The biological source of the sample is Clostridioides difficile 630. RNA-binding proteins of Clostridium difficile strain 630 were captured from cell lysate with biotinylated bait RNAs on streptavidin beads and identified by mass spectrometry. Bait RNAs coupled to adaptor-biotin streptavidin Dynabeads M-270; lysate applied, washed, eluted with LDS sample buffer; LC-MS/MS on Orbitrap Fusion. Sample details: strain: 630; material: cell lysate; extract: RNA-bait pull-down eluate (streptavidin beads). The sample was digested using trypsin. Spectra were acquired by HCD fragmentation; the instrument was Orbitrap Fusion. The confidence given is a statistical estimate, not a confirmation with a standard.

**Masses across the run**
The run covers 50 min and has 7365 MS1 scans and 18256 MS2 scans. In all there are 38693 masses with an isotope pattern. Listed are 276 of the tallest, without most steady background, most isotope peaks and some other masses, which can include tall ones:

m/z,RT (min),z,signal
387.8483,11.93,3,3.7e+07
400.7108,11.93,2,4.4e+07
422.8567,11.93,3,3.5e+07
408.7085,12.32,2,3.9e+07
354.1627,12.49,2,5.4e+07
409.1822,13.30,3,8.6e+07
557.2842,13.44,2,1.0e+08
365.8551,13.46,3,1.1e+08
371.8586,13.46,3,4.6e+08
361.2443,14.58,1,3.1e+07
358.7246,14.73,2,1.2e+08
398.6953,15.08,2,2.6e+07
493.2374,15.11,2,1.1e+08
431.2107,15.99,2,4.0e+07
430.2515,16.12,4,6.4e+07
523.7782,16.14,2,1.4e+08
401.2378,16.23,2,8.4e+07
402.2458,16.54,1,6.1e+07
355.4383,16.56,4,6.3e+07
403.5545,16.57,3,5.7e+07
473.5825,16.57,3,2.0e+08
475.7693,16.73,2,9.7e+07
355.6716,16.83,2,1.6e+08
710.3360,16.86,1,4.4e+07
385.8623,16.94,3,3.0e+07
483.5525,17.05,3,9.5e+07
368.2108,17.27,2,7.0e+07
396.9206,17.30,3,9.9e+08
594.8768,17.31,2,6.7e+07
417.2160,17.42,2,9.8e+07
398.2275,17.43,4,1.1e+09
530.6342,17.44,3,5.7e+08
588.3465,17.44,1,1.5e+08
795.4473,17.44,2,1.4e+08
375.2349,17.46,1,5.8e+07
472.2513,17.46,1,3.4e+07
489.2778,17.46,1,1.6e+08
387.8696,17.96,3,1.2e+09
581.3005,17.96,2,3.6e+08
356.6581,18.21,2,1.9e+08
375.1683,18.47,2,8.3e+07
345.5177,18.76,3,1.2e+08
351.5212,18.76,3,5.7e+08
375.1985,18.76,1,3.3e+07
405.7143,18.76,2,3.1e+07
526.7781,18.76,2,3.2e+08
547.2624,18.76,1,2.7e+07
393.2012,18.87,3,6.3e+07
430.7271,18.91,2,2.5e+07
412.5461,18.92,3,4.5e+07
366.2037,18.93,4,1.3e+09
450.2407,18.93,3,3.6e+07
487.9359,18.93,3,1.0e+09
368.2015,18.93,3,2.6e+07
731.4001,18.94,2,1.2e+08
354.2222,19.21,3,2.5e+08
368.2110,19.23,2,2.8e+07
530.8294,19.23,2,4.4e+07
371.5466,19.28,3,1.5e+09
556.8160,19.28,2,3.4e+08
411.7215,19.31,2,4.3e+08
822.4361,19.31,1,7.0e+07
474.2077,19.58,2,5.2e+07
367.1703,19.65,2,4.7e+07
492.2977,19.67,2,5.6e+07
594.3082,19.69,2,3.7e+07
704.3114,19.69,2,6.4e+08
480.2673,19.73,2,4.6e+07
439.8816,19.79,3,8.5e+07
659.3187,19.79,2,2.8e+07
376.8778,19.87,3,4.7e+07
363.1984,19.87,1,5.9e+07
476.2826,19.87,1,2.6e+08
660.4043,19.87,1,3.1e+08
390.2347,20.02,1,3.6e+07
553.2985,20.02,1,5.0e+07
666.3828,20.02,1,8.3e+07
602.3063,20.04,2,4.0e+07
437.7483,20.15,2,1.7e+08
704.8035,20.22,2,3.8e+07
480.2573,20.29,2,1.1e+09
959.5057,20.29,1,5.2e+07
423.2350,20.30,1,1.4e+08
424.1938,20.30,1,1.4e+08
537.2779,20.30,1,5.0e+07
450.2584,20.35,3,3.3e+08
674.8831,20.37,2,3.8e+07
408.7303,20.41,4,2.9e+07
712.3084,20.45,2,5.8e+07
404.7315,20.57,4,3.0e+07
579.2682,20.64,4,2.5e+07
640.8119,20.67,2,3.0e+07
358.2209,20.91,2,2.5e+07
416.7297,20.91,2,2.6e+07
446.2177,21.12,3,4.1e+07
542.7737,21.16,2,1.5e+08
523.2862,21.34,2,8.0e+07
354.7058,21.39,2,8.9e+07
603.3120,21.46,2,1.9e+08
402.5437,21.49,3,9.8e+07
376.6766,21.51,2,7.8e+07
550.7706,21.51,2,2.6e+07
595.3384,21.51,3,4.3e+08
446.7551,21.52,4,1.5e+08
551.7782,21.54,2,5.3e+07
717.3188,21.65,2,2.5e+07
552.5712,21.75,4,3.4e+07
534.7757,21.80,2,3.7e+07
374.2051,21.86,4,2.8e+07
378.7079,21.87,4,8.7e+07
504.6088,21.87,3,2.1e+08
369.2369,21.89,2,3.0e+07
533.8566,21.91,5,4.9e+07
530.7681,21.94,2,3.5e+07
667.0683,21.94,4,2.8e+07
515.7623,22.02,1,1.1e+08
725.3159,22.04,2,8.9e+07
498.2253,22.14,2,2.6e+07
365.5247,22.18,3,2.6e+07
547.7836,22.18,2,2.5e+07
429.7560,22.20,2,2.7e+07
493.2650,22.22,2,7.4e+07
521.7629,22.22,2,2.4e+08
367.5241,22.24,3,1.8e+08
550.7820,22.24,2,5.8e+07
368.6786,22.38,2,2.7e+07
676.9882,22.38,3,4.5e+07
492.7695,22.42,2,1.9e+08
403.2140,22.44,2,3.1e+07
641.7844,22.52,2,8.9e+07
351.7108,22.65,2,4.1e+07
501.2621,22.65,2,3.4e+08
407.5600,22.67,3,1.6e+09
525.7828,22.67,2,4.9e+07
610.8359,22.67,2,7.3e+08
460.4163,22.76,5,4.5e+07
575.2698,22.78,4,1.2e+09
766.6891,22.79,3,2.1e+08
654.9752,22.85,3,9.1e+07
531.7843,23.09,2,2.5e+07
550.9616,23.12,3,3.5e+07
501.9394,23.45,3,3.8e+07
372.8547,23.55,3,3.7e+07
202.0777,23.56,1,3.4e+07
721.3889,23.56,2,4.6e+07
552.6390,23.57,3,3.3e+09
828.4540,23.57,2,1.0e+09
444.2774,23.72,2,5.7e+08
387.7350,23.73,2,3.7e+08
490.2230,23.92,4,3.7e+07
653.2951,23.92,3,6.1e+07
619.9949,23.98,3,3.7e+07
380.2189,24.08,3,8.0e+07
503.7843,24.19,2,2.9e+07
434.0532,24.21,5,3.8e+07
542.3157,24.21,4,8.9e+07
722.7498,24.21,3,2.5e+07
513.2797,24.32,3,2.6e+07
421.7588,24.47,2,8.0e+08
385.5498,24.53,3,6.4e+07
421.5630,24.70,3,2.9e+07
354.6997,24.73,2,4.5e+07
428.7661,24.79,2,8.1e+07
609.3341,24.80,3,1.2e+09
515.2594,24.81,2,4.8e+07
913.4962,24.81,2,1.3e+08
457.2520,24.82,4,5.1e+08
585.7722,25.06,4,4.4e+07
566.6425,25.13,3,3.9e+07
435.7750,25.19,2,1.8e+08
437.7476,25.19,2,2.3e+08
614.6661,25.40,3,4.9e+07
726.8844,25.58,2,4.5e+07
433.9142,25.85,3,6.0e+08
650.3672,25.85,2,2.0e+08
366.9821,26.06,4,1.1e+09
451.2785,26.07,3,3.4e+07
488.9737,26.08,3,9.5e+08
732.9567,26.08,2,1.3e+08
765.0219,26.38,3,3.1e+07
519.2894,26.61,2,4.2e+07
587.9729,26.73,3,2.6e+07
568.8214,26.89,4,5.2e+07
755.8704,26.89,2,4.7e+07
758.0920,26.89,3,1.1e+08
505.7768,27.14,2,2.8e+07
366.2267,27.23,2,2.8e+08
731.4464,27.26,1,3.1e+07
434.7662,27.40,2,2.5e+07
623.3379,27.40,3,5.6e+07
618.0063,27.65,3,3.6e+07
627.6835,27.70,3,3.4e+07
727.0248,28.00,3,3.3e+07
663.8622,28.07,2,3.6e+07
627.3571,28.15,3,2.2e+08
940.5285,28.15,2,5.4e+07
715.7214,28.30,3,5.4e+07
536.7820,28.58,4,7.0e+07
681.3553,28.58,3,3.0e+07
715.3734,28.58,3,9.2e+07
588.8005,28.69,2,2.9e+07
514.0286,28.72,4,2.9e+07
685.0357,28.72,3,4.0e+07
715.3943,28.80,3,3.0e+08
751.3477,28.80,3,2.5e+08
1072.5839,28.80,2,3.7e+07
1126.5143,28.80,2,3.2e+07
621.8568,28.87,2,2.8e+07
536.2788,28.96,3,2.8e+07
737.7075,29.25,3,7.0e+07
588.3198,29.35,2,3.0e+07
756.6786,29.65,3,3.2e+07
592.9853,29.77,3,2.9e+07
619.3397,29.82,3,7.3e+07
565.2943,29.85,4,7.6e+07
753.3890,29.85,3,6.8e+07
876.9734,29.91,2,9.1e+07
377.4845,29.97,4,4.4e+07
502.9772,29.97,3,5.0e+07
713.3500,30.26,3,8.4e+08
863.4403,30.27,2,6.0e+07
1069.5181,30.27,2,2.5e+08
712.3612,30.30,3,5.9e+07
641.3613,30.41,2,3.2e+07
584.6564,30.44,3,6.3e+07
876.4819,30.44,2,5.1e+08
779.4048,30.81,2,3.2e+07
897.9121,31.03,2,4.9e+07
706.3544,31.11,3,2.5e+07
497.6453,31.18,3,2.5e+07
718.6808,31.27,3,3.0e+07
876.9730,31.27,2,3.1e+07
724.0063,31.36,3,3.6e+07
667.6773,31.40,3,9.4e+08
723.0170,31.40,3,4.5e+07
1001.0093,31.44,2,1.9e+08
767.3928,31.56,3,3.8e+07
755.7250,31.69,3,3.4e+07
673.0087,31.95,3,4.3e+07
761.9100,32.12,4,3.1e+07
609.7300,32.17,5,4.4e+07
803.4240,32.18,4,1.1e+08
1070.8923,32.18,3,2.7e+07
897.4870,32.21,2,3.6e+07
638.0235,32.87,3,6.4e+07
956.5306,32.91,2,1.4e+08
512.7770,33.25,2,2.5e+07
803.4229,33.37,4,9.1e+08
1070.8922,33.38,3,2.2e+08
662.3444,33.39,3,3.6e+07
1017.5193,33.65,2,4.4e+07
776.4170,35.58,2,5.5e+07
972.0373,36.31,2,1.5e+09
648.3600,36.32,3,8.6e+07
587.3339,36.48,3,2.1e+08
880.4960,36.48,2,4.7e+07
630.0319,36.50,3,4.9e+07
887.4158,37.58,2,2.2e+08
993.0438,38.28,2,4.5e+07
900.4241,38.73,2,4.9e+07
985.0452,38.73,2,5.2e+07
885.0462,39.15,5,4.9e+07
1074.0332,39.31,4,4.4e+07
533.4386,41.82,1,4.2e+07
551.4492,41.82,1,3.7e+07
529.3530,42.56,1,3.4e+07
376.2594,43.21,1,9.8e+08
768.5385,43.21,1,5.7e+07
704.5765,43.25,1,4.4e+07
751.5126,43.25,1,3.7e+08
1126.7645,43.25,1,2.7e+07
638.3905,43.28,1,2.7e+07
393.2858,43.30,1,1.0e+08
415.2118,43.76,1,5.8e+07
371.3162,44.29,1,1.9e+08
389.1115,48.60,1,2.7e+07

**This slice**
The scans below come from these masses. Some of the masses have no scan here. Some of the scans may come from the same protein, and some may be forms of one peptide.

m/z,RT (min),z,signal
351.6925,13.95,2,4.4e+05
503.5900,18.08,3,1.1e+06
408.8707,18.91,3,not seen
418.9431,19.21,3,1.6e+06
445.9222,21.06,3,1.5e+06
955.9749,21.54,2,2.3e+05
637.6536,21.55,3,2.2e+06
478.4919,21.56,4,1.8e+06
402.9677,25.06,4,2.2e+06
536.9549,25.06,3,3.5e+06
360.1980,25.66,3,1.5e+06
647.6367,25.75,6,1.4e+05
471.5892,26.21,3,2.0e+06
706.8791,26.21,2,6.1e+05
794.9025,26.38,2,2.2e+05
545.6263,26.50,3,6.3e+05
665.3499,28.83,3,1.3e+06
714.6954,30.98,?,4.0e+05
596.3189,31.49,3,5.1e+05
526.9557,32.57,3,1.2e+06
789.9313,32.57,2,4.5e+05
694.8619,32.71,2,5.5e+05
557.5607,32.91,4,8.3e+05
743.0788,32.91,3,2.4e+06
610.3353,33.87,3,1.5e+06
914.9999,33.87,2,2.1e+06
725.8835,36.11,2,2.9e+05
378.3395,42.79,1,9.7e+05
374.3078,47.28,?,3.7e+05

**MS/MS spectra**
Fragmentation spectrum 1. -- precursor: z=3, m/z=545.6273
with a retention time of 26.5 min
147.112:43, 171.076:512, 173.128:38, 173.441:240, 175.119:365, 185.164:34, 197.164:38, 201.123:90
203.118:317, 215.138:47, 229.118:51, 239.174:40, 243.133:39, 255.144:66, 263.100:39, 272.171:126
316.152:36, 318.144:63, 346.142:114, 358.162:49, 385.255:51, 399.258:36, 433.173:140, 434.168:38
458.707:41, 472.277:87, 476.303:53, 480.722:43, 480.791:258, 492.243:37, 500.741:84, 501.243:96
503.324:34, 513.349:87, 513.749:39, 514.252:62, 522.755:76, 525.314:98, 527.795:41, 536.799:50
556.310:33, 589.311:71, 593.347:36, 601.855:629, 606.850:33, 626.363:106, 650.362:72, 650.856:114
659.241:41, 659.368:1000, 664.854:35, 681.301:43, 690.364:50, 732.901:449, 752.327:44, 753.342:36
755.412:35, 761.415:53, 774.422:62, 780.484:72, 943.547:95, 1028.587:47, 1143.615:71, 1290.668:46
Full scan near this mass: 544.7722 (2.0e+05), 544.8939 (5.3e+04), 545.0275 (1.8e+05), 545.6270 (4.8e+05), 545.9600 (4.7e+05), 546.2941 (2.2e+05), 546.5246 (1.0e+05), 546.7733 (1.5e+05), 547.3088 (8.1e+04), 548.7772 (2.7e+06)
Call: (+26)-SGFDLEYGARPLKR
Assignment confidence: 80%
Source protein: Class III stress response-related ATPase, AAA+ superfamily (clpC, Q18CA9), if the peptide is right
Fragment matches: {"175.119": "y1", "513.349": "y4", "399.258": "y7(2+)", "480.791": "y8(2+)", "601.855": "y10(2+)", "659.368": "y11(2+)", "732.901": "y12(2+)", "761.415": "y13(2+)", "171.076": "b2", "318.144": "b3", "433.173": "b4", "780.484": "y7-17", "943.547": "y8-17", "472.277": "y8-17(2+)", "536.799": "y9-17(2+)", "593.347": "y10-17(2+)", "650.362": "y11-18(2+)", "650.856": "y11-17(2+)", "201.123": "internal-DL-28", "215.138": "internal-LE-28", "229.118": "internal-DL", "243.133": "internal-LE", "263.100": "internal-FD", "358.162": "internal-DLE"}

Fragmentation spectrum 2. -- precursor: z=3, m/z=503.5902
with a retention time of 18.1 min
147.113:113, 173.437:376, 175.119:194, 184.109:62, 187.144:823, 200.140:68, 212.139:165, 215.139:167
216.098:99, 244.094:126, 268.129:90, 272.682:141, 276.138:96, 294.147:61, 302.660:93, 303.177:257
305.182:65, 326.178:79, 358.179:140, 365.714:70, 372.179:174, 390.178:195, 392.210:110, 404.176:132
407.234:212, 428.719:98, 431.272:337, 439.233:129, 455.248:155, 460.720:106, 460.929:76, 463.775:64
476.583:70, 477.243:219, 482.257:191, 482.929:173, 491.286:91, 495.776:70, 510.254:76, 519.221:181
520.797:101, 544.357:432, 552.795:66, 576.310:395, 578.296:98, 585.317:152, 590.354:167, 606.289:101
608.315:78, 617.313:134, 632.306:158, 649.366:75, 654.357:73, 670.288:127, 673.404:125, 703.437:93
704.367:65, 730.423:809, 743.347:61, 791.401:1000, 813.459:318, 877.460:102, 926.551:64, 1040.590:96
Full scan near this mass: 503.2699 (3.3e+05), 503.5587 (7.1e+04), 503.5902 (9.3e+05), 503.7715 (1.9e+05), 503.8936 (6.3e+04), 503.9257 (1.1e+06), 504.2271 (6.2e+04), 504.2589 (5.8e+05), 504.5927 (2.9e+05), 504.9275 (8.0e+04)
Call: M(ox)KENIM(ox)GELKQR
Assignment confidence: 99%
Source protein: Class III stress response-related ATPase, AAA+ superfamily (clpC, Q18CA9)
Fragment matches: {"175.119": "y1", "303.177": "y2", "431.272": "y3", "544.357": "y4", "272.682": "y4(2+)", "673.404": "y5", "730.423": "y6", "365.714": "y6(2+)", "877.460": "y7", "439.233": "y7(2+)", "495.776": "y8(2+)", "552.795": "y9(2+)", "617.313": "y10(2+)", "276.138": "b2", "519.221": "b4", "632.306": "b5", "390.178": "b6(2+)", "813.459": "y7-64", "407.234": "y7-64(2+)", "463.775": "y8-64(2+)", "1040.590": "y9-64", "520.797": "y9-64(2+)", "585.317": "y10-64(2+)", "608.315": "y10-18(2+)", "212.139": "b2-64", "482.257": "precursor-64(3+)"}

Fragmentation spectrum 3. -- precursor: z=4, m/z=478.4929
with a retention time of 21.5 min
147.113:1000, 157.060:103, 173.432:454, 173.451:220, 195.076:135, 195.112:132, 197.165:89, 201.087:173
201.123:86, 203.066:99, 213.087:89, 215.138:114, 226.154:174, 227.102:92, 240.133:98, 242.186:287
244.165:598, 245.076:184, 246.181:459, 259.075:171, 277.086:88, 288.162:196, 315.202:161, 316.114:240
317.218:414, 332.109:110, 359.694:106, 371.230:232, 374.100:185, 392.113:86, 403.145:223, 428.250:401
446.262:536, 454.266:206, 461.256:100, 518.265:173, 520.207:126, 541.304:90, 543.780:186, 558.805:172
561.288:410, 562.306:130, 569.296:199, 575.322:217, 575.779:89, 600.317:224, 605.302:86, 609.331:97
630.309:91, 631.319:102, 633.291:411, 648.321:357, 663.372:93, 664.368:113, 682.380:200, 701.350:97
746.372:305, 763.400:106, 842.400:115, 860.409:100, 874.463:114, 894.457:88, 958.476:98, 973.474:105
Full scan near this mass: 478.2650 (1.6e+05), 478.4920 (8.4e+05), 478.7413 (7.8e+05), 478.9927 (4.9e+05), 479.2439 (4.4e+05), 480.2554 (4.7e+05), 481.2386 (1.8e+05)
Call: LKEM(ox)DIKLEM(ox)SDEAVK
Assignment confidence: 99%
Source protein: Class III stress response-related ATPase, AAA+ superfamily (clpC, Q18CA9)
Fragment matches: {"147.113": "y1", "246.181": "y2", "317.218": "y3", "446.262": "y4", "561.288": "y5", "648.321": "y6", "242.186": "b2", "371.230": "b3", "518.265": "b4", "633.291": "b5", "746.372": "b6", "874.463": "b7", "558.805": "b9(2+)", "428.250": "y4-18", "630.309": "y6-18", "631.319": "y11-17(2+)", "454.266": "b4-64", "569.296": "b5-64", "682.380": "b6-64", "201.087": "internal-EA", "203.066": "internal-SD", "245.076": "internal-DE", "259.075": "internal-EM(ox)-18", "277.086": "internal-EM(ox)", "316.114": "internal-DEA", "332.109": "internal-SDE", "374.100": "internal-EM(ox)D-18", "392.113": "internal-EM(ox)D", "403.145": "internal-SDEA", "520.207": "internal-KEM(ox)D"}

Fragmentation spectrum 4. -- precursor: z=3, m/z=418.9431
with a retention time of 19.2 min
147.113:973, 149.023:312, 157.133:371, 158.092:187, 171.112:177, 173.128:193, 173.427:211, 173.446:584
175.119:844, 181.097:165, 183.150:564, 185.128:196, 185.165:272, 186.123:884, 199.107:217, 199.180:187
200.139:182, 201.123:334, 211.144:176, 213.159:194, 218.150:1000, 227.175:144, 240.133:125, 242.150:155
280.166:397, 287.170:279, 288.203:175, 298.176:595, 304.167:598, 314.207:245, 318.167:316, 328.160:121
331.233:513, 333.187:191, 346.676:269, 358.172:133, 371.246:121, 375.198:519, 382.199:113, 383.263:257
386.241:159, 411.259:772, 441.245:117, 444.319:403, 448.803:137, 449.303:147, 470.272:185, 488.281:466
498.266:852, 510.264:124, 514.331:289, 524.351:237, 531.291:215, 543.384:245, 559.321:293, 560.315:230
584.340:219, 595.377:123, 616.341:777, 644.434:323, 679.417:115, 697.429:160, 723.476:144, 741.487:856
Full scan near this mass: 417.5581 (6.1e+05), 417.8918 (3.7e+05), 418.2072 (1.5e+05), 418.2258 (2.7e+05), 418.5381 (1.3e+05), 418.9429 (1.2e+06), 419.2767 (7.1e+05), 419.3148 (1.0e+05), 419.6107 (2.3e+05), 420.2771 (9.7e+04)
Call: KVTGKPTVIIAK
Assignment confidence: 99%
Source protein: Transketolase, N-terminal (Sedoheptulose-7-phosphate:D-glyceraldehyde-3-phosphate glycolaldehydetransferase) (tkt1, Q185J6)
Fragment matches: {"147.113": "y1", "218.150": "y2", "331.233": "y3", "444.319": "y4", "543.384": "y5", "644.434": "y6", "741.487": "y7", "371.246": "y7(2+)", "386.241": "b4", "514.331": "b5", "200.139": "y2-18", "201.123": "y2-17", "314.207": "y3-17", "723.476": "y7-18", "211.144": "b2-17", "280.166": "internal-PTV-18", "287.170": "internal-TGK", "298.176": "internal-PTV", "411.259": "internal-PTVI", "595.377": "internal-PTVIIA"}

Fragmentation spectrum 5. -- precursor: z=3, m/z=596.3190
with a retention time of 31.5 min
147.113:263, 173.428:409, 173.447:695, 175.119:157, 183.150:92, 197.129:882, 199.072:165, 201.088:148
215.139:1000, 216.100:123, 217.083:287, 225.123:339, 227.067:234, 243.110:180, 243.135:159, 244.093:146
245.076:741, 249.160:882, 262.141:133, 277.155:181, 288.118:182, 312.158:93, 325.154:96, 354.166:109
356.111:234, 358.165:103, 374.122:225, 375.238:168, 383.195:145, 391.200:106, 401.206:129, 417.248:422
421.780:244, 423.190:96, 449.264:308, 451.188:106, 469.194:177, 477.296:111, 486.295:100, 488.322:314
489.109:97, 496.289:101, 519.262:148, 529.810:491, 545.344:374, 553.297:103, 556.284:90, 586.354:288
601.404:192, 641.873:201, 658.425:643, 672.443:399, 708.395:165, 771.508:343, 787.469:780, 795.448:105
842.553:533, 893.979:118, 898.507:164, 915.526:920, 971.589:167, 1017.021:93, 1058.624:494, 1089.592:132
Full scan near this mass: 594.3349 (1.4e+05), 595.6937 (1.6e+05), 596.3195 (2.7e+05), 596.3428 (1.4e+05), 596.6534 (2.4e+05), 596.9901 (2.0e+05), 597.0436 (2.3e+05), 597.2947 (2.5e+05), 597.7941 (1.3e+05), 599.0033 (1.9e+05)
Call: ELEDELSEAILKGNVK
Assignment confidence: 99%
Source protein: Class III stress response-related ATPase, AAA+ superfamily (clpC, Q18CA9)
Fragment matches: {"147.113": "y1", "417.248": "y4", "545.344": "y5", "658.425": "y6", "771.508": "y7", "842.553": "y8", "421.780": "y8(2+)", "971.589": "y9", "486.295": "y9(2+)", "1058.624": "y10", "529.810": "y10(2+)", "586.354": "y11(2+)", "708.395": "y13(2+)", "243.135": "b2", "477.296": "y9-18(2+)", "641.873": "y12-18(2+)", "225.123": "b2-18", "354.166": "b3-18", "469.194": "b4-18", "215.139": "a2", "893.979": "precursor(2+)", "288.118": "internal-SEA", "356.111": "internal-EDE-18", "374.122": "internal-EDE", "401.206": "internal-LSEA"}

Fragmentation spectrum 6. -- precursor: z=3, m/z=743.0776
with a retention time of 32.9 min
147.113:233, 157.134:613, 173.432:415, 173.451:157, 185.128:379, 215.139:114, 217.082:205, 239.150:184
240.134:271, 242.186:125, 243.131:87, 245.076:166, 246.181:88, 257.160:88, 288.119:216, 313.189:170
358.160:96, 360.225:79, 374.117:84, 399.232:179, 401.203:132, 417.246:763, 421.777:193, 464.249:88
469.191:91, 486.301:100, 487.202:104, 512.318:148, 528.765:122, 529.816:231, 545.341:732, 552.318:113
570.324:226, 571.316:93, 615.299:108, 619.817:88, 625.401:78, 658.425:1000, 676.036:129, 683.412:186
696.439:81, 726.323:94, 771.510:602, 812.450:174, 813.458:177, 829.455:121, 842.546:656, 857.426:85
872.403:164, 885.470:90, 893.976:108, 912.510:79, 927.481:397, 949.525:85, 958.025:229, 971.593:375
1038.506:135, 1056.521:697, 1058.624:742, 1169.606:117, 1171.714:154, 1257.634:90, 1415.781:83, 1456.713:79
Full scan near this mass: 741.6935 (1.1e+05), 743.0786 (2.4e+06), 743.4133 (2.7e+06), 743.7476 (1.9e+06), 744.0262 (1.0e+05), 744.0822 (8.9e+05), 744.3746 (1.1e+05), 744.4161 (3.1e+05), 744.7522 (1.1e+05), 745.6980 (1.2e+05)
Compared with scan 5, this peptide measures about 440.28 Da heavier. The peaks in common include that scan's y6, y7, y8, y8(2+), y9, y9(2+), y10 and y10(2+). Moved by the same mass: that scan's b2 to 683.412 (b6 here).
Call: ALQKELEDELSEAILKGNVK
Assignment confidence: 99%
Source protein: Class III stress response-related ATPase, AAA+ superfamily (clpC, Q18CA9)
Fragment matches: {"147.113": "y1", "246.181": "y2", "360.225": "y3", "417.246": "y4", "545.341": "y5", "658.425": "y6", "771.510": "y7", "842.546": "y8", "421.777": "y8(2+)", "971.593": "y9", "486.301": "y9(2+)", "1058.624": "y10", "529.816": "y10(2+)", "1171.714": "y11", "1415.781": "y13", "829.455": "y15(2+)", "893.976": "y16(2+)", "958.025": "y17(2+)", "185.128": "b2", "313.189": "b3", "570.324": "b5", "683.412": "b6", "812.450": "b7", "927.481": "b8", "1056.521": "b9", "528.765": "b9(2+)", "1169.606": "b10", "1456.713": "b13", "399.232": "y4-18", "885.470": "y16-17(2+)", "552.318": "b5-18", "1038.506": "b9-18", "619.817": "b11-18(2+)", "157.134": "a2", "217.082": "internal-SE", "242.186": "internal-LK", "245.076": "internal-ED", "257.160": "internal-QK", "288.119": "internal-SEA", "358.160": "internal-LED", "374.117": "internal-EDE", "401.203": "internal-LSEA", "487.202": "internal-ELED", "813.458": "b7 13C"}

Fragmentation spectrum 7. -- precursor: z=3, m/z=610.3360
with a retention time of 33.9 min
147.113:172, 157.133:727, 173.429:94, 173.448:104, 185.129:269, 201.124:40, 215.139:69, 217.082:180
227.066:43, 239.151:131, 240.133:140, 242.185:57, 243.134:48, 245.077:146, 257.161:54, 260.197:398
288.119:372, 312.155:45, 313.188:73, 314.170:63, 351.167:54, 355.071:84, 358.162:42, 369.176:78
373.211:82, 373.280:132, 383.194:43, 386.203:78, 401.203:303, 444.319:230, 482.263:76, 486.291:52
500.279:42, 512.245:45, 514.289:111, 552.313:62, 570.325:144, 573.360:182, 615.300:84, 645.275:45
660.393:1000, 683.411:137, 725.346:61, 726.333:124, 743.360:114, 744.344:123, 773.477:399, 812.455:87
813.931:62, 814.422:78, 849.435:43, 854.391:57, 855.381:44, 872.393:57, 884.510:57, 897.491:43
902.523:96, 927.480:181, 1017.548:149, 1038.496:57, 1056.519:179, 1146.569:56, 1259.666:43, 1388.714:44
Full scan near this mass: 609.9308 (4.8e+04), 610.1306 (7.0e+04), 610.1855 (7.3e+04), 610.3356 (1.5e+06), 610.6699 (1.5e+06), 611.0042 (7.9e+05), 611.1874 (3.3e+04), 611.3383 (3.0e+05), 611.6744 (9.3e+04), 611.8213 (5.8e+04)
Against scan 6, the neutral mass is about 398.22 Da lighter. The peaks in common include that scan's b2, b3, b5, b6, b7, b8, b9 and y1. Shifted by that mass: that scan's y6 to 260.197 (y2 here), y7 to 373.280 (y3 here), y8 to 444.319 (y4 here), y9 to 573.360 (y5 here), y10 to 660.393 (y6 here).
Call: ALQKELEDELSEAILK
Assignment confidence: 99%
Source protein: Class III stress response-related ATPase, AAA+ superfamily (clpC, Q18CA9)
Fragment matches: {"147.113": "y1", "260.197": "y2", "373.280": "y3", "444.319": "y4", "573.360": "y5", "660.393": "y6", "773.477": "y7", "902.523": "y8", "1017.548": "y9", "1259.666": "y11", "1388.714": "y12", "185.129": "b2", "313.188": "b3", "570.325": "b5", "683.411": "b6", "812.455": "b7", "927.480": "b8", "1056.519": "b9", "242.185": "y2-18", "884.510": "y8-18", "813.931": "y14-18(2+)", "814.422": "y14-17(2+)", "552.313": "b5-18", "157.133": "a2", "201.124": "internal-LS", "215.139": "internal-EL-28", "217.082": "internal-SE", "227.066": "internal-ED-18", "243.134": "internal-EL", "245.077": "internal-ED", "257.161": "internal-QK", "288.119": "internal-SEA", "314.170": "internal-EAI", "358.162": "internal-LED", "386.203": "internal-QKE", "401.203": "internal-LSEA"}

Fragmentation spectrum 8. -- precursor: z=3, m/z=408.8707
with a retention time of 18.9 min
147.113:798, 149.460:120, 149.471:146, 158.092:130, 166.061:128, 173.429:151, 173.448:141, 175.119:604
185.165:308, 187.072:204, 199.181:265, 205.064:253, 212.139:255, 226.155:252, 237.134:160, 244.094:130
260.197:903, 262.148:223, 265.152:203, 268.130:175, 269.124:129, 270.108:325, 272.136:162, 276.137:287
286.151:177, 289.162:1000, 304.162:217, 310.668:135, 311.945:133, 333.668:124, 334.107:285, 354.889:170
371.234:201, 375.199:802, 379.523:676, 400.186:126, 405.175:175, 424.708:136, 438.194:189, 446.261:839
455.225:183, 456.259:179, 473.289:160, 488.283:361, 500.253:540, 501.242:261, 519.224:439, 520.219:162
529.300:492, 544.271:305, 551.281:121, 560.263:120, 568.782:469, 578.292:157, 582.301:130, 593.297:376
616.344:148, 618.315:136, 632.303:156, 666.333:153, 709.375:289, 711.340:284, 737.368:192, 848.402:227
Against scan 2, the neutral mass is about 284.16 Da lighter. Recurring here: that scan's b2, b4 and b5. Shifted by that mass: scan 2's y3 to 147.113 (y1 here), y4 to 260.197 (y2 here), y6 to 446.261 (y4 here), y7 to 593.297 (y5 here).
Call: M(ox)KENIM(ox)GELK
Assignment confidence: 99%
Source protein: Class III stress response-related ATPase, AAA+ superfamily (clpC, Q18CA9)
Fragment matches: {"147.113": "y1", "260.197": "y2", "446.261": "y4", "593.297": "y5", "276.137": "b2", "519.224": "b4", "632.303": "b5", "529.300": "y5-64", "212.139": "b2-64", "455.225": "b4-64", "334.107": "internal-M(ox)GE"}

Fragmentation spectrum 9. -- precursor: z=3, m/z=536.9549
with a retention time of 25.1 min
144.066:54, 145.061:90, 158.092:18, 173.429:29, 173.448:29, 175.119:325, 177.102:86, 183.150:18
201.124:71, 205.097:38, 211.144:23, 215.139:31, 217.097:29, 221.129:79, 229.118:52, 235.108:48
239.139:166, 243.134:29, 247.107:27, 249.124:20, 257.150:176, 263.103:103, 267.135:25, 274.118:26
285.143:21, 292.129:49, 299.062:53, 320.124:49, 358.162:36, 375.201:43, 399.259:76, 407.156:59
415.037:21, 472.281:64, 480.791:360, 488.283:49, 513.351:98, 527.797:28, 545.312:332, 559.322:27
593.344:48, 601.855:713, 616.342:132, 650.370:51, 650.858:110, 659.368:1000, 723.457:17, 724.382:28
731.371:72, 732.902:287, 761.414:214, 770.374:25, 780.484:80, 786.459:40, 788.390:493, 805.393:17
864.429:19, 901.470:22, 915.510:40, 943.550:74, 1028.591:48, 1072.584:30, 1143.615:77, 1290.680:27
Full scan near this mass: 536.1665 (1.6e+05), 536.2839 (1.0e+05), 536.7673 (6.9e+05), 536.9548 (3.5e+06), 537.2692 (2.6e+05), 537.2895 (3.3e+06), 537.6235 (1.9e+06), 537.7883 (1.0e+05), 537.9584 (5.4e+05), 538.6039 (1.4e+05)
Call: SGFDLEYGARPLKR
Assignment confidence: 99%
Source protein: Class III stress response-related ATPase, AAA+ superfamily (clpC, Q18CA9)
Fragment matches: {"175.119": "y1", "513.351": "y4", "399.259": "y7(2+)", "480.791": "y8(2+)", "545.312": "y9(2+)", "601.855": "y10(2+)", "659.368": "y11(2+)", "732.902": "y12(2+)", "761.414": "y13(2+)", "145.061": "b2", "292.129": "b3", "407.156": "b4", "158.092": "y1-17", "723.457": "y6-17", "780.484": "y7-17", "943.550": "y8-17", "472.281": "y8-17(2+)", "1072.584": "y9-17", "593.344": "y10-17(2+)", "650.858": "y11-17(2+)", "724.382": "y12-17(2+)", "274.118": "b3-18", "177.102": "internal-GF-28", "183.150": "internal-PL-28", "201.124": "internal-DL-28", "205.097": "internal-GF", "211.144": "internal-PL", "215.139": "internal-LE-28", "229.118": "internal-DL", "235.108": "internal-FD-28", "243.134": "internal-LE", "263.103": "internal-FD", "320.124": "internal-GFD", "358.162": "internal-DLE"}

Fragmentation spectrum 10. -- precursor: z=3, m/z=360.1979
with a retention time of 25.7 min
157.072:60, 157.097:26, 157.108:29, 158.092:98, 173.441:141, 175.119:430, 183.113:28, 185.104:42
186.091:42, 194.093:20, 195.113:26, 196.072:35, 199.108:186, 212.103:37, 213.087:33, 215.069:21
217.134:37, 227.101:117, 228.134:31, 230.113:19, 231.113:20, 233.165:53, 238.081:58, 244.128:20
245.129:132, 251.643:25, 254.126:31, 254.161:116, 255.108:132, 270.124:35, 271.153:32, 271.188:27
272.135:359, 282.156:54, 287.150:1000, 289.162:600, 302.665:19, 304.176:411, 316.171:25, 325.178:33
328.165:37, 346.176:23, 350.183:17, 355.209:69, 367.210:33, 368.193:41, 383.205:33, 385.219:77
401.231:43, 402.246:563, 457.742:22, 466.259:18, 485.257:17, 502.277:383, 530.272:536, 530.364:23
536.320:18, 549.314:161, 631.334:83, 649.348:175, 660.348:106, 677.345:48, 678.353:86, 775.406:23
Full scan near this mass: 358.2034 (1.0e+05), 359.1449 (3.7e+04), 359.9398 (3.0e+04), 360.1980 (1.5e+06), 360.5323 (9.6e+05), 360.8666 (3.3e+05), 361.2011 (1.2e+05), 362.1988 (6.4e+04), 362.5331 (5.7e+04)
Call: FRPEFLNR
Assignment confidence: 99%
Source protein: Class III stress response-related ATPase, AAA+ superfamily (clpC, Q18CA9)
Fragment matches: {"175.119": "y1", "289.162": "y2", "402.246": "y3", "549.314": "y4", "678.353": "y5", "775.406": "y6", "466.259": "y7(2+)", "304.176": "b2", "401.231": "b3", "530.272": "b4", "677.345": "b5", "157.108": "y1-18", "158.092": "y1-17", "271.153": "y2-18", "272.135": "y2-17", "385.219": "y3-17", "660.348": "y5-18", "457.742": "y7-17(2+)", "287.150": "b2-17", "502.277": "a4", "649.348": "a5", "199.108": "internal-PE-28", "227.101": "internal-PE", "228.134": "internal-LN", "254.161": "internal-RP", "383.205": "internal-RPE"}

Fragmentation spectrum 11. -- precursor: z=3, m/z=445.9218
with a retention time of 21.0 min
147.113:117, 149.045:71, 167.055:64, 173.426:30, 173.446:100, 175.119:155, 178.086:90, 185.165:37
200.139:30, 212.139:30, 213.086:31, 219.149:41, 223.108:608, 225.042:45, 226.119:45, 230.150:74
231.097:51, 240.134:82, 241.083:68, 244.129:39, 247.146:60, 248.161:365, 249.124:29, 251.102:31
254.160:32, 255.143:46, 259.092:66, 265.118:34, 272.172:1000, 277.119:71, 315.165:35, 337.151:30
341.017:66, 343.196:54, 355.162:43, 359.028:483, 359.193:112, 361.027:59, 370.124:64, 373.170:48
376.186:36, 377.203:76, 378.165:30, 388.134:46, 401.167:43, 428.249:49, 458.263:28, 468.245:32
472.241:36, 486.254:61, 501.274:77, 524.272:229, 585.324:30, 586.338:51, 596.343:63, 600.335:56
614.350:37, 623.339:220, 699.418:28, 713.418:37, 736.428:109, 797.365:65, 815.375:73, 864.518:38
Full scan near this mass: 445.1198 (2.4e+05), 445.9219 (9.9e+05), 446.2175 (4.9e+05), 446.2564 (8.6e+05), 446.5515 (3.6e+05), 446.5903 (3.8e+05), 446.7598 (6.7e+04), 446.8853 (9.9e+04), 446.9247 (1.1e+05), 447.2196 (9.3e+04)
Call: VKDEKIVFETK
Assignment confidence: 99%
Source protein: Class III stress response-related ATPase, AAA+ superfamily (clpC, Q18CA9)
Fragment matches: {"147.113": "y1", "248.161": "y2", "377.203": "y3", "524.272": "y4", "623.339": "y5", "736.428": "y6", "864.518": "y7", "343.196": "b3", "472.241": "b4", "600.335": "b5", "713.418": "b6", "230.150": "y2-18", "359.193": "y3-18", "355.162": "internal-KDE-18", "373.170": "internal-KDE", "376.186": "internal-VFE", "378.165": "internal-FET", "486.254": "internal-DEKI"}

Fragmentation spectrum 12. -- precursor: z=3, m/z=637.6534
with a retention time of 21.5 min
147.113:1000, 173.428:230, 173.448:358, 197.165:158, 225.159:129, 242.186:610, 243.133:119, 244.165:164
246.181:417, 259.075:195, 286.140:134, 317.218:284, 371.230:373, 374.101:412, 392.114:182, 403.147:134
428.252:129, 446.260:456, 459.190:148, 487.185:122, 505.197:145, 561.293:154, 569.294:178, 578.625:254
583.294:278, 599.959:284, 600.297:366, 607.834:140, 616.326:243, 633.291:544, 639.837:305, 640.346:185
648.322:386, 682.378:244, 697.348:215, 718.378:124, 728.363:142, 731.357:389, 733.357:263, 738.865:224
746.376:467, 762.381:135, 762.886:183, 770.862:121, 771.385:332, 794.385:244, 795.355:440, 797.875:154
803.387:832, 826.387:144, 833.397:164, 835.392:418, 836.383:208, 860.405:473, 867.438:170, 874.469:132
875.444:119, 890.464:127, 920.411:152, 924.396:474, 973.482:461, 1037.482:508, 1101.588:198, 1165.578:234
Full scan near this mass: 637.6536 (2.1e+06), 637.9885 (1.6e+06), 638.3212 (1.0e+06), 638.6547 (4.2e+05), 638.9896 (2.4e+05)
Same neutral mass as scan 3, in a different charge state and at about the same time. Shared peaks include that scan's b6, b7, y1, y2, y3, y4, y5 and y6.
Call: LKEM(ox)DIKLEM(ox)SDEAVK
Assignment confidence: 99%
Source protein: Class III stress response-related ATPase, AAA+ superfamily (clpC, Q18CA9)
Fragment matches: {"147.113": "y1", "246.181": "y2", "317.218": "y3", "446.260": "y4", "561.293": "y5", "648.322": "y6", "795.355": "y7", "924.396": "y8", "1037.482": "y9", "1165.578": "y10", "583.294": "y10(2+)", "639.837": "y11(2+)", "697.348": "y12(2+)", "770.862": "y13(2+)", "835.392": "y14(2+)", "599.959": "y15(3+)", "242.186": "b2", "371.230": "b3", "633.291": "b5", "746.376": "b6", "874.469": "b7", "733.357": "b12(2+)", "797.875": "b13(2+)", "833.397": "b14(2+)", "428.252": "y4-18", "731.357": "y7-64", "860.405": "y8-64", "973.482": "y9-64", "607.834": "y11-64(2+)", "738.865": "y13-64(2+)", "803.387": "y14-64(2+)", "826.387": "y14-18(2+)", "225.159": "b2-17", "569.294": "b5-64", "682.378": "b6-64", "728.363": "b6-18", "718.378": "a6", "243.133": "internal-LE", "374.101": "internal-EM(ox)D-18", "392.114": "internal-EM(ox)D", "403.147": "internal-SDEA", "505.197": "internal-EM(ox)DI", "600.297": "y15(3+) 13C"}

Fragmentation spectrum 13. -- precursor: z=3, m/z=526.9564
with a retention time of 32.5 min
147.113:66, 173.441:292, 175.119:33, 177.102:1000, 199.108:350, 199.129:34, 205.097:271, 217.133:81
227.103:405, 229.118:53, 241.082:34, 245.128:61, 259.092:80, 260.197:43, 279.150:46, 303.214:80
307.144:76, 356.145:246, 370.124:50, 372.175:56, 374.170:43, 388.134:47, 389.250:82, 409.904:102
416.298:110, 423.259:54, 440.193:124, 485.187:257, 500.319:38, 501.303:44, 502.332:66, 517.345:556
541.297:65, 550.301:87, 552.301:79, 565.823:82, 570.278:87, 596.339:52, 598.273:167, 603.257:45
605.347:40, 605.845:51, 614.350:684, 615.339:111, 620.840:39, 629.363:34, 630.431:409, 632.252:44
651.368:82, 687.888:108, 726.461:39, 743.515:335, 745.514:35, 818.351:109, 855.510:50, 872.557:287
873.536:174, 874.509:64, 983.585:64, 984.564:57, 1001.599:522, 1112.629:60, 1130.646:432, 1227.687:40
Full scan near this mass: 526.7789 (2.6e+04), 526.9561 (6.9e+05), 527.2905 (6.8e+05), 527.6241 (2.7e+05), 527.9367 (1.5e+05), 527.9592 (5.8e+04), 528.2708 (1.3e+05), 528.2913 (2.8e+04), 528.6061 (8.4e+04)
Call: GFFPEEELITLRK
Assignment confidence: 99%
Source protein: Transketolase, N-terminal (Sedoheptulose-7-phosphate:D-glyceraldehyde-3-phosphate glycolaldehydetransferase) (tkt1, Q185J6)
Fragment matches: {"147.113": "y1", "303.214": "y2", "416.298": "y3", "517.345": "y4", "630.431": "y5", "743.515": "y6", "872.557": "y7", "1001.599": "y8", "501.303": "y8(2+)", "1130.646": "y9", "565.823": "y9(2+)", "1227.687": "y10", "614.350": "y10(2+)", "409.904": "y10(3+)", "687.888": "y11(2+)", "205.097": "b2", "500.319": "y4-17", "983.585": "y8-18", "984.564": "y8-17", "1112.629": "y9-18", "605.347": "y10-18(2+)", "177.102": "a2", "199.108": "internal-PE-28", "217.133": "internal-FP-28", "227.103": "internal-PE", "241.082": "internal-EE-18", "245.128": "internal-FP", "259.092": "internal-EE", "356.145": "internal-PEE", "370.124": "internal-EEE-18", "372.175": "internal-EEL", "374.170": "internal-FPE", "388.134": "internal-EEE", "485.187": "internal-PEEE", "598.273": "internal-PEEEL", "605.845": "y10-18(2+) 13C"}

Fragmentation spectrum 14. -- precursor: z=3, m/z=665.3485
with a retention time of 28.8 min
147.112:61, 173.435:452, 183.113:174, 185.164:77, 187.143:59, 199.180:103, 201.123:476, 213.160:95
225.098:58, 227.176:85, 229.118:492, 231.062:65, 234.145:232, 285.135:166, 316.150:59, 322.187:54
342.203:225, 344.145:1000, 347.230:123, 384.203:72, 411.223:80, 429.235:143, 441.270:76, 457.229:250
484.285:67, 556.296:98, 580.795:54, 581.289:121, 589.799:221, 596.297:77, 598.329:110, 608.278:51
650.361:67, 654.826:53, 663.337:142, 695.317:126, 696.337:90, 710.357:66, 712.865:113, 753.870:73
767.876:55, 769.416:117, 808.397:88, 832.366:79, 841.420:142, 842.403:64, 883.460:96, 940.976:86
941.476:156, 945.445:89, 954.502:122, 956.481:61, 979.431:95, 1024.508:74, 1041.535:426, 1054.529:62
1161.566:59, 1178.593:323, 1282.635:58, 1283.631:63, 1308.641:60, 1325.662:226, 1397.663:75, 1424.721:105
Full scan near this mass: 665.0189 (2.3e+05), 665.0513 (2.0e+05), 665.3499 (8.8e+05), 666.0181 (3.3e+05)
Call: IDDIIVFHSLNENHISK
Assignment confidence: 99%
Source protein: Class III stress response-related ATPase, AAA+ superfamily (clpC, Q18CA9)
Fragment matches: {"147.112": "y1", "234.145": "y2", "347.230": "y3", "484.285": "y4", "598.329": "y5", "841.420": "y7", "954.502": "y8", "1041.535": "y9", "1178.593": "y10", "589.799": "y10(2+)", "1325.662": "y11", "663.337": "y11(2+)", "1424.721": "y12", "712.865": "y12(2+)", "769.416": "y13(2+)", "883.460": "y15(2+)", "940.976": "y16(2+)", "229.118": "b2", "344.145": "b3", "457.229": "b4", "710.357": "y6-17", "1024.508": "y9-17", "1161.566": "y10-17", "580.795": "y10-18(2+)", "581.289": "y10-17(2+)", "1308.641": "y11-17", "654.826": "y11-17(2+)", "201.123": "a2", "316.150": "a3", "429.235": "a4", "185.164": "internal-IV-28", "199.180": "internal-II-28", "213.160": "internal-IV", "225.098": "internal-HS", "227.176": "internal-II", "231.062": "internal-DD", "285.135": "internal-FH", "342.203": "internal-DII", "384.203": "internal-VFH", "441.270": "internal-DIIV", "941.476": "y16(2+) 13C"}

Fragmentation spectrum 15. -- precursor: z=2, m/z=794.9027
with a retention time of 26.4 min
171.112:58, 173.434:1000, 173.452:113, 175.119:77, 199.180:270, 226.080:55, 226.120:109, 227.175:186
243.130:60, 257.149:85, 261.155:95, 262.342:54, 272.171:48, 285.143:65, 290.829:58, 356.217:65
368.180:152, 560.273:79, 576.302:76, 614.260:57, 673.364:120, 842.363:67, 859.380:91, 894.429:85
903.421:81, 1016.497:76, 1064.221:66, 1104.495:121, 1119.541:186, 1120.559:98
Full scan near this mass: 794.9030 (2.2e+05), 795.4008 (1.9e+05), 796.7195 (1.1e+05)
Call: IIENPQGNFSLDNK
Assignment confidence: 90%
Source protein: Ribonuclease Z (rnz, Q182M7)
Fragment matches: {"261.155": "y2", "576.302": "y5", "894.429": "y8", "1119.541": "y10", "560.273": "y10(2+)", "227.175": "b2", "356.217": "b3", "199.180": "a2"}

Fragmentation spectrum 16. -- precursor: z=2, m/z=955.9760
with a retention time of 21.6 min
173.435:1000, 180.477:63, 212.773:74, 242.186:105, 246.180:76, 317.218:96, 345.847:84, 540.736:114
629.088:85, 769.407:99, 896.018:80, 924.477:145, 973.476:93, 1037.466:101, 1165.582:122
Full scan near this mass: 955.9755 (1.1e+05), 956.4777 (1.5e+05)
Same neutral mass as scan 12, in a different charge state and at about the same time. Recurring here: scan 12's b2, y2, y3, y9 and y10.
Call: LKEM(ox)DIKLEM(ox)SDEAVK
Assignment confidence: 90%
Source protein: Class III stress response-related ATPase, AAA+ superfamily (clpC, Q18CA9)
Fragment matches: {"246.180": "y2", "317.218": "y3", "1037.466": "y9", "1165.582": "y10", "242.186": "b2", "973.476": "y9-64"}

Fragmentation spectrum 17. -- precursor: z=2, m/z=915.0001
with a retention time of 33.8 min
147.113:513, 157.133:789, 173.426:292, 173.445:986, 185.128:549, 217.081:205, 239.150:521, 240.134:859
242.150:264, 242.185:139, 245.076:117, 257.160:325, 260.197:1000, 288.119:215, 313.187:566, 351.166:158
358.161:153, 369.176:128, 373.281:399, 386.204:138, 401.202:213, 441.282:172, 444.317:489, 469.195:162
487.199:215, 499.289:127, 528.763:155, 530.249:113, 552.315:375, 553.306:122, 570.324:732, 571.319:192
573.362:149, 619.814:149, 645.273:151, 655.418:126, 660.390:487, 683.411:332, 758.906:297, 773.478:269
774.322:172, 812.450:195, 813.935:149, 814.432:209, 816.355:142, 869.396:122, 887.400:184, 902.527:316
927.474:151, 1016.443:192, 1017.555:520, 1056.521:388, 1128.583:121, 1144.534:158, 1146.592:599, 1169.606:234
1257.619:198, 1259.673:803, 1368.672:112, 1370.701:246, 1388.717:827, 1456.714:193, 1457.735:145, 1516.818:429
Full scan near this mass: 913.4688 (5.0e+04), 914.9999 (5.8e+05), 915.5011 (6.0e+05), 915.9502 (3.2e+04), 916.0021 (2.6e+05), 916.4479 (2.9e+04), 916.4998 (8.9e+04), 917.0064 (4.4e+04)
The same neutral mass as scan 7, at another charge and at about the same time. Shared peaks include scan 7's y4, y5, y6, y7, y8, y9, y11 and y12.
Call: ALQKELEDELSEAILK
Assignment confidence: 99%
Source protein: Class III stress response-related ATPase, AAA+ superfamily (clpC, Q18CA9)
Fragment matches: {"147.113": "y1", "260.197": "y2", "373.281": "y3", "444.317": "y4", "573.362": "y5", "660.390": "y6", "773.478": "y7", "902.527": "y8", "1017.555": "y9", "1146.592": "y10", "1259.673": "y11", "1388.717": "y12", "1516.818": "y13", "758.906": "y13(2+)", "185.128": "b2", "313.187": "b3", "441.282": "b4", "570.324": "b5", "683.411": "b6", "812.450": "b7", "927.474": "b8", "1056.521": "b9", "528.763": "b9(2+)", "1169.606": "b10", "1456.714": "b13", "242.185": "y2-18", "1128.583": "y10-18", "1370.701": "y12-18", "813.935": "y14-18(2+)", "814.432": "y14-17(2+)", "552.315": "b5-18", "619.814": "b11-18(2+)", "157.133": "a2", "655.418": "a6", "217.081": "internal-SE", "242.150": "internal-LQ", "245.076": "internal-ED", "257.160": "internal-QK", "288.119": "internal-SEA", "358.161": "internal-LED", "386.204": "internal-QKE", "401.202": "internal-LSEA", "499.289": "internal-LQKE"}

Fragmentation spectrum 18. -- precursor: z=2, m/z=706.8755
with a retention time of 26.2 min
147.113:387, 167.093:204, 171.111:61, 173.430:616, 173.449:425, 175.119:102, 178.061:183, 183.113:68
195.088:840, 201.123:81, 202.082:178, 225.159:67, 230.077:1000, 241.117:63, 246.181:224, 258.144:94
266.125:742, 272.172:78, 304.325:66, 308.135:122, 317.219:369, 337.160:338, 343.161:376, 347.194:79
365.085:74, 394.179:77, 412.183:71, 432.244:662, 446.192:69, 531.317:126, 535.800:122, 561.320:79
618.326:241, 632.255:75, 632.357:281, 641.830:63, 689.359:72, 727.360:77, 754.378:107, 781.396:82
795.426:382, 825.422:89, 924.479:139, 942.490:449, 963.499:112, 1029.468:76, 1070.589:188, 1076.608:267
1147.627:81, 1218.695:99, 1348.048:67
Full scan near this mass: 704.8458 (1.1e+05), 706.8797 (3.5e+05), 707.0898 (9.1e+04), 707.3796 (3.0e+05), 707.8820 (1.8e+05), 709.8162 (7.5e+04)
Call: GHAAPALYATLAEK
Assignment confidence: 90%
Source protein: Transketolase, N-terminal (Sedoheptulose-7-phosphate:D-glyceraldehyde-3-phosphate glycolaldehydetransferase) (tkt1, Q185J6)
Fragment matches: {"147.113": "y1", "347.194": "y3", "561.320": "y5", "632.357": "y6", "795.426": "y7", "1076.608": "y10", "1147.627": "y11", "1218.695": "y12", "195.088": "b2", "266.125": "b3", "337.160": "b4", "618.326": "b7", "781.396": "b8", "258.144": "y2-18", "167.093": "a2"}

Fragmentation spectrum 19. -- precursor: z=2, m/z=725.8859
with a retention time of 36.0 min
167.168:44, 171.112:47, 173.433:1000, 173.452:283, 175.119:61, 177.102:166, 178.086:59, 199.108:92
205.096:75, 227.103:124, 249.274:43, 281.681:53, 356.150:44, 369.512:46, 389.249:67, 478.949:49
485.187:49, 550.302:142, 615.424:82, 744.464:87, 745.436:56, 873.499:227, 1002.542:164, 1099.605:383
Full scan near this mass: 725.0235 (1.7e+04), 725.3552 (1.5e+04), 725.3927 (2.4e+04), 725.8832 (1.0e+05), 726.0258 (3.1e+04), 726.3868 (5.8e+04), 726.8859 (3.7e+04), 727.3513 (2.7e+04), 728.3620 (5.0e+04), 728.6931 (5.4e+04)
Relative to scan 13, this peptide measures about 128.09 Da lighter. Shared peaks include that scan's b2. Moved by the same mass: that scan's y2 to 175.119 (y1 here), y4 to 389.249 (y3 here), y6 to 615.424 (y5 here), y7 to 744.464 (y6 here), y8 to 873.499 (y7 here).
Call: GFFPEEELITLR
Assignment confidence: 99%
Source protein: Transketolase, N-terminal (Sedoheptulose-7-phosphate:D-glyceraldehyde-3-phosphate glycolaldehydetransferase) (tkt1, Q185J6)
Fragment matches: {"175.119": "y1", "389.249": "y3", "615.424": "y5", "744.464": "y6", "873.499": "y7", "1002.542": "y8", "1099.605": "y9", "550.302": "y9(2+)", "205.096": "b2", "177.102": "a2", "199.108": "internal-PE-28", "227.103": "internal-PE", "485.187": "internal-PEEE"}

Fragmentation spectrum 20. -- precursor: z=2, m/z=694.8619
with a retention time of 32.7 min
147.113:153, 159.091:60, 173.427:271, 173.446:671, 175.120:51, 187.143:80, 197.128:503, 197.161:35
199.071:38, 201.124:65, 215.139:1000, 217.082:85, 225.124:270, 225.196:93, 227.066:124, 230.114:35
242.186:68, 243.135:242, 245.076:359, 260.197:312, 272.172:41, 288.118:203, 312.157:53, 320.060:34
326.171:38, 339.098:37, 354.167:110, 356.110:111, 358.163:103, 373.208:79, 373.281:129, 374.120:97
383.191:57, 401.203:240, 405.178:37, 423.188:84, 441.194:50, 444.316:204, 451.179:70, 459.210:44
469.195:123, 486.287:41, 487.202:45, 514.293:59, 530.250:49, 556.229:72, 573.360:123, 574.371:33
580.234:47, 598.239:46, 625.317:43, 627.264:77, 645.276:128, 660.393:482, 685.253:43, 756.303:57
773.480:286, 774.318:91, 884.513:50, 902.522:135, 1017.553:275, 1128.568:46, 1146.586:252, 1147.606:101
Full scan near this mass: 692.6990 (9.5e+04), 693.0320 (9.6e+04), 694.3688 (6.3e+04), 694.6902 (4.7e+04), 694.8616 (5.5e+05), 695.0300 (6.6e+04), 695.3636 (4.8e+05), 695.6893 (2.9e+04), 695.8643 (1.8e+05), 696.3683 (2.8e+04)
Compared with scan 5, this peptide measures about 398.23 Da lighter. Recurring here: that scan's b2 and y1. Shifted by that mass: scan 5's y6 to 260.197 (y2 here), y7 to 373.281 (y3 here), y8 to 444.316 (y4 here), y9 to 573.360 (y5 here), y10 to 660.393 (y6 here).
Call: ELEDELSEAILK
Assignment confidence: 99%
Source protein: Class III stress response-related ATPase, AAA+ superfamily (clpC, Q18CA9)
Fragment matches: {"147.113": "y1", "260.197": "y2", "373.281": "y3", "444.316": "y4", "573.360": "y5", "660.393": "y6", "773.480": "y7", "902.522": "y8", "1017.553": "y9", "1146.586": "y10", "243.135": "b2", "487.202": "b4", "242.186": "y2-18", "884.513": "y8-18", "1128.568": "y10-18", "225.124": "b2-18", "354.167": "b3-18", "469.195": "b4-18", "598.239": "b5-18", "215.139": "a2", "459.210": "a4", "199.071": "internal-SE-18", "201.124": "internal-LS", "217.082": "internal-SE", "227.066": "internal-ED-18", "245.076": "internal-ED", "288.118": "internal-SEA", "356.110": "internal-EDE-18", "358.163": "internal-LED", "374.120": "internal-EDE", "401.203": "internal-LSEA"}

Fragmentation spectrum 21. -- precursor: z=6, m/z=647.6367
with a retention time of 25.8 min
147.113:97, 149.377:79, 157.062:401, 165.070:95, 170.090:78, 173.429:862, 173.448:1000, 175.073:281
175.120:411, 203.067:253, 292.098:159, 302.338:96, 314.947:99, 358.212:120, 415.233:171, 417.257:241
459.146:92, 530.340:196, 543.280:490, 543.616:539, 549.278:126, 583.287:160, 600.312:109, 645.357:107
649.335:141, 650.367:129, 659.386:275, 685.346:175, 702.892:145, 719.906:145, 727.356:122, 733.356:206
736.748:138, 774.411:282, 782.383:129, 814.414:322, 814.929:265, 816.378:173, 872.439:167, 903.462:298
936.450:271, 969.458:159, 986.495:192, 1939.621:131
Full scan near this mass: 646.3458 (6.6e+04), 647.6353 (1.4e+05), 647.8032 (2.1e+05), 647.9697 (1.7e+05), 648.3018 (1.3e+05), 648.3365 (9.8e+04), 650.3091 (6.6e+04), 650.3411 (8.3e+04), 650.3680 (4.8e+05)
Call: unidentified

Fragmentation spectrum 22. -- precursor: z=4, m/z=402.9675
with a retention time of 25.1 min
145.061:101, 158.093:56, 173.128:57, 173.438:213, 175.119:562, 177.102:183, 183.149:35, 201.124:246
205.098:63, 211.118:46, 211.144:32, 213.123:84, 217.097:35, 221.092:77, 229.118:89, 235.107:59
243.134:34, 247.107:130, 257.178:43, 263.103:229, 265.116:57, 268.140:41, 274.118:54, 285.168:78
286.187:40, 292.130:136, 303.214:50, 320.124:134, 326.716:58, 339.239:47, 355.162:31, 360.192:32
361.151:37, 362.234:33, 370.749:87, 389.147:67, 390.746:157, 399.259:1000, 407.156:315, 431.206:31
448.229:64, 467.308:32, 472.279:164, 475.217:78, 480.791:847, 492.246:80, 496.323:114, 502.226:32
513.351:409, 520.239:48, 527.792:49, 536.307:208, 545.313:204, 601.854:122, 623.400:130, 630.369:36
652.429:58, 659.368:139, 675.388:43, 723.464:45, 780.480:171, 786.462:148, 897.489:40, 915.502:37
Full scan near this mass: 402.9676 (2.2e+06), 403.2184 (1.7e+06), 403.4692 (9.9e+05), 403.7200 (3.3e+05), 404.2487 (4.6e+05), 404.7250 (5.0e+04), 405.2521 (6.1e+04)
Same neutral mass as scan 9, at another charge and at about the same time. Recurring here: scan 9's b4, y1, y4, y7(2+), y8(2+), y9(2+), y10(2+) and y11(2+).
Call: SGFDLEYGARPLKR
Assignment confidence: 99%
Source protein: Class III stress response-related ATPase, AAA+ superfamily (clpC, Q18CA9)
Fragment matches: {"175.119": "y1", "303.214": "y2", "513.351": "y4", "257.178": "y4(2+)", "370.749": "y6(2+)", "399.259": "y7(2+)", "480.791": "y8(2+)", "545.313": "y9(2+)", "601.854": "y10(2+)", "659.368": "y11(2+)", "145.061": "b2", "292.130": "b3", "407.156": "b4", "520.239": "b5", "158.093": "y1-17", "286.187": "y2-17", "496.323": "y4-17", "652.429": "y5-17", "326.716": "y5-17(2+)", "723.464": "y6-17", "362.234": "y6-17(2+)", "780.480": "y7-17", "390.746": "y7-17(2+)", "472.279": "y8-17(2+)", "536.307": "y9-18(2+)", "274.118": "b3-18", "389.147": "b4-18", "502.226": "b5-18", "492.246": "a5", "177.102": "internal-GF-28", "183.149": "internal-PL-28", "201.124": "internal-DL-28", "205.098": "internal-GF", "211.144": "internal-PL", "221.092": "internal-YG", "229.118": "internal-DL", "235.107": "internal-FD-28", "243.134": "internal-LE", "263.103": "internal-FD", "285.168": "internal-GAR", "320.124": "internal-GFD", "339.239": "internal-PLK", "448.229": "internal-YGAR"}

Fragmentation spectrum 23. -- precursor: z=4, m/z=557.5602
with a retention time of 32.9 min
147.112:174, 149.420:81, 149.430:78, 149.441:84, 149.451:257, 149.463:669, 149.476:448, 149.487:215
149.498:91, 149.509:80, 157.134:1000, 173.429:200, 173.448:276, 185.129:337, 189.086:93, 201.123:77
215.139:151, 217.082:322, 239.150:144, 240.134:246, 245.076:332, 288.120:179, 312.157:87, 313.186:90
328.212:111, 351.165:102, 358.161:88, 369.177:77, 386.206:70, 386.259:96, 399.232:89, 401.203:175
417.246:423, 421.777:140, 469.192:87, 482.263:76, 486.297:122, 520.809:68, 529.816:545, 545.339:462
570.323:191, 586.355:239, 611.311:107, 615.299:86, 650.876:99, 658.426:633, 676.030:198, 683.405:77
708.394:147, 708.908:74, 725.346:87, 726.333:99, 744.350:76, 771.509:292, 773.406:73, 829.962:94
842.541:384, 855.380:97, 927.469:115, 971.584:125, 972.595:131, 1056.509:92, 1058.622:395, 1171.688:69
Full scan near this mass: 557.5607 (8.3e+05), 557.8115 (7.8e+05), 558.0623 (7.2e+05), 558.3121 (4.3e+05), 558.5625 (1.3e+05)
Same neutral mass as scan 6, at another charge and at about the same time. Shared peaks include scan 6's y7, y8, y8(2+), y9, y9(2+), y10, y10(2+) and y11.
Call: ALQKELEDELSEAILKGNVK
Assignment confidence: 99%
Source protein: Class III stress response-related ATPase, AAA+ superfamily (clpC, Q18CA9)
Fragment matches: {"147.112": "y1", "417.246": "y4", "545.339": "y5", "658.426": "y6", "771.509": "y7", "386.259": "y7(2+)", "842.541": "y8", "421.777": "y8(2+)", "971.584": "y9", "486.297": "y9(2+)", "1058.622": "y10", "529.816": "y10(2+)", "1171.688": "y11", "586.355": "y11(2+)", "650.876": "y12(2+)", "708.394": "y13(2+)", "185.129": "b2", "313.186": "b3", "570.323": "b5", "683.405": "b6", "927.469": "b8", "1056.509": "b9", "399.232": "y4-18", "520.809": "y10-18(2+)", "157.134": "a2", "189.086": "internal-SE-28", "201.123": "internal-LS", "217.082": "internal-SE", "245.076": "internal-ED", "288.120": "internal-SEA", "358.161": "internal-LED", "386.206": "internal-QKE", "401.203": "internal-LSEA", "972.595": "y9 13C"}

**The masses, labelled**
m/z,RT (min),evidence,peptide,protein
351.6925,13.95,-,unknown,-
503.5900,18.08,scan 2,M(ox)KENIM(ox)GELKQR,clpC
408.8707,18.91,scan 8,M(ox)KENIM(ox)GELK,clpC
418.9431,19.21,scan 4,KVTGKPTVIIAK,tkt1
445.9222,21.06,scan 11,VKDEKIVFETK,clpC
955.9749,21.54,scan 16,LKEM(ox)DIKLEM(ox)SDEAVK,clpC
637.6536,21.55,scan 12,LKEM(ox)DIKLEM(ox)SDEAVK,clpC
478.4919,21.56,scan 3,LKEM(ox)DIKLEM(ox)SDEAVK,clpC
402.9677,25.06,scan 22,SGFDLEYGARPLKR,clpC
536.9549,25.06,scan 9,SGFDLEYGARPLKR,clpC
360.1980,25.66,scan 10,FRPEFLNR,clpC
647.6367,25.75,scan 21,unknown,-
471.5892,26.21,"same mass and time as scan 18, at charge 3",GHAAPALYATLAEK,tkt1
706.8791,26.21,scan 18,GHAAPALYATLAEK,tkt1
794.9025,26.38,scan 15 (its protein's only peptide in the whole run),IIENPQGNFSLDNK,rnz (rests on one peptide)
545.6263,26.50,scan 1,(+26)-SGFDLEYGARPLKR (uncertain),"clpC, if the peptide is right"
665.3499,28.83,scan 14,IDDIIVFHSLNENHISK,clpC
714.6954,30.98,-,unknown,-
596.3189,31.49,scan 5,ELEDELSEAILKGNVK,clpC
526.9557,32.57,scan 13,GFFPEEELITLRK,tkt1
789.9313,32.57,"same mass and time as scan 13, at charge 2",GFFPEEELITLRK,tkt1
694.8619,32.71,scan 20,ELEDELSEAILK,clpC
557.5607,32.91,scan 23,ALQKELEDELSEAILKGNVK,clpC
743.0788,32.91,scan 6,ALQKELEDELSEAILKGNVK,clpC
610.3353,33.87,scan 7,ALQKELEDELSEAILK,clpC
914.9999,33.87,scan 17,ALQKELEDELSEAILK,clpC
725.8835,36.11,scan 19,GFFPEEELITLR,tkt1
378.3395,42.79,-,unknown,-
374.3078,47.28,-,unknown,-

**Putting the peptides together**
- Scans 2, 3, 5, 6, 7, 8, 9, 10, 11, 12, 14, 16, 17, 20, 22 and 23: 11 peptides of Class III stress response-related ATPase, AAA+ superfamily (clpC, Q18CA9). These scans cover residues 694-730, 743-758, 763-796 and 805-815 of its 815 residues. Scan 1 may belong here too.
- Scans 4, 13, 18 and 19: 4 peptides of Transketolase, N-terminal (Sedoheptulose-7-phosphate:D-glyceraldehyde-3-phosphate glycolaldehydetransferase) (tkt1, Q185J6). These scans cover residues 65-91 and 222-233 of its 270 residues.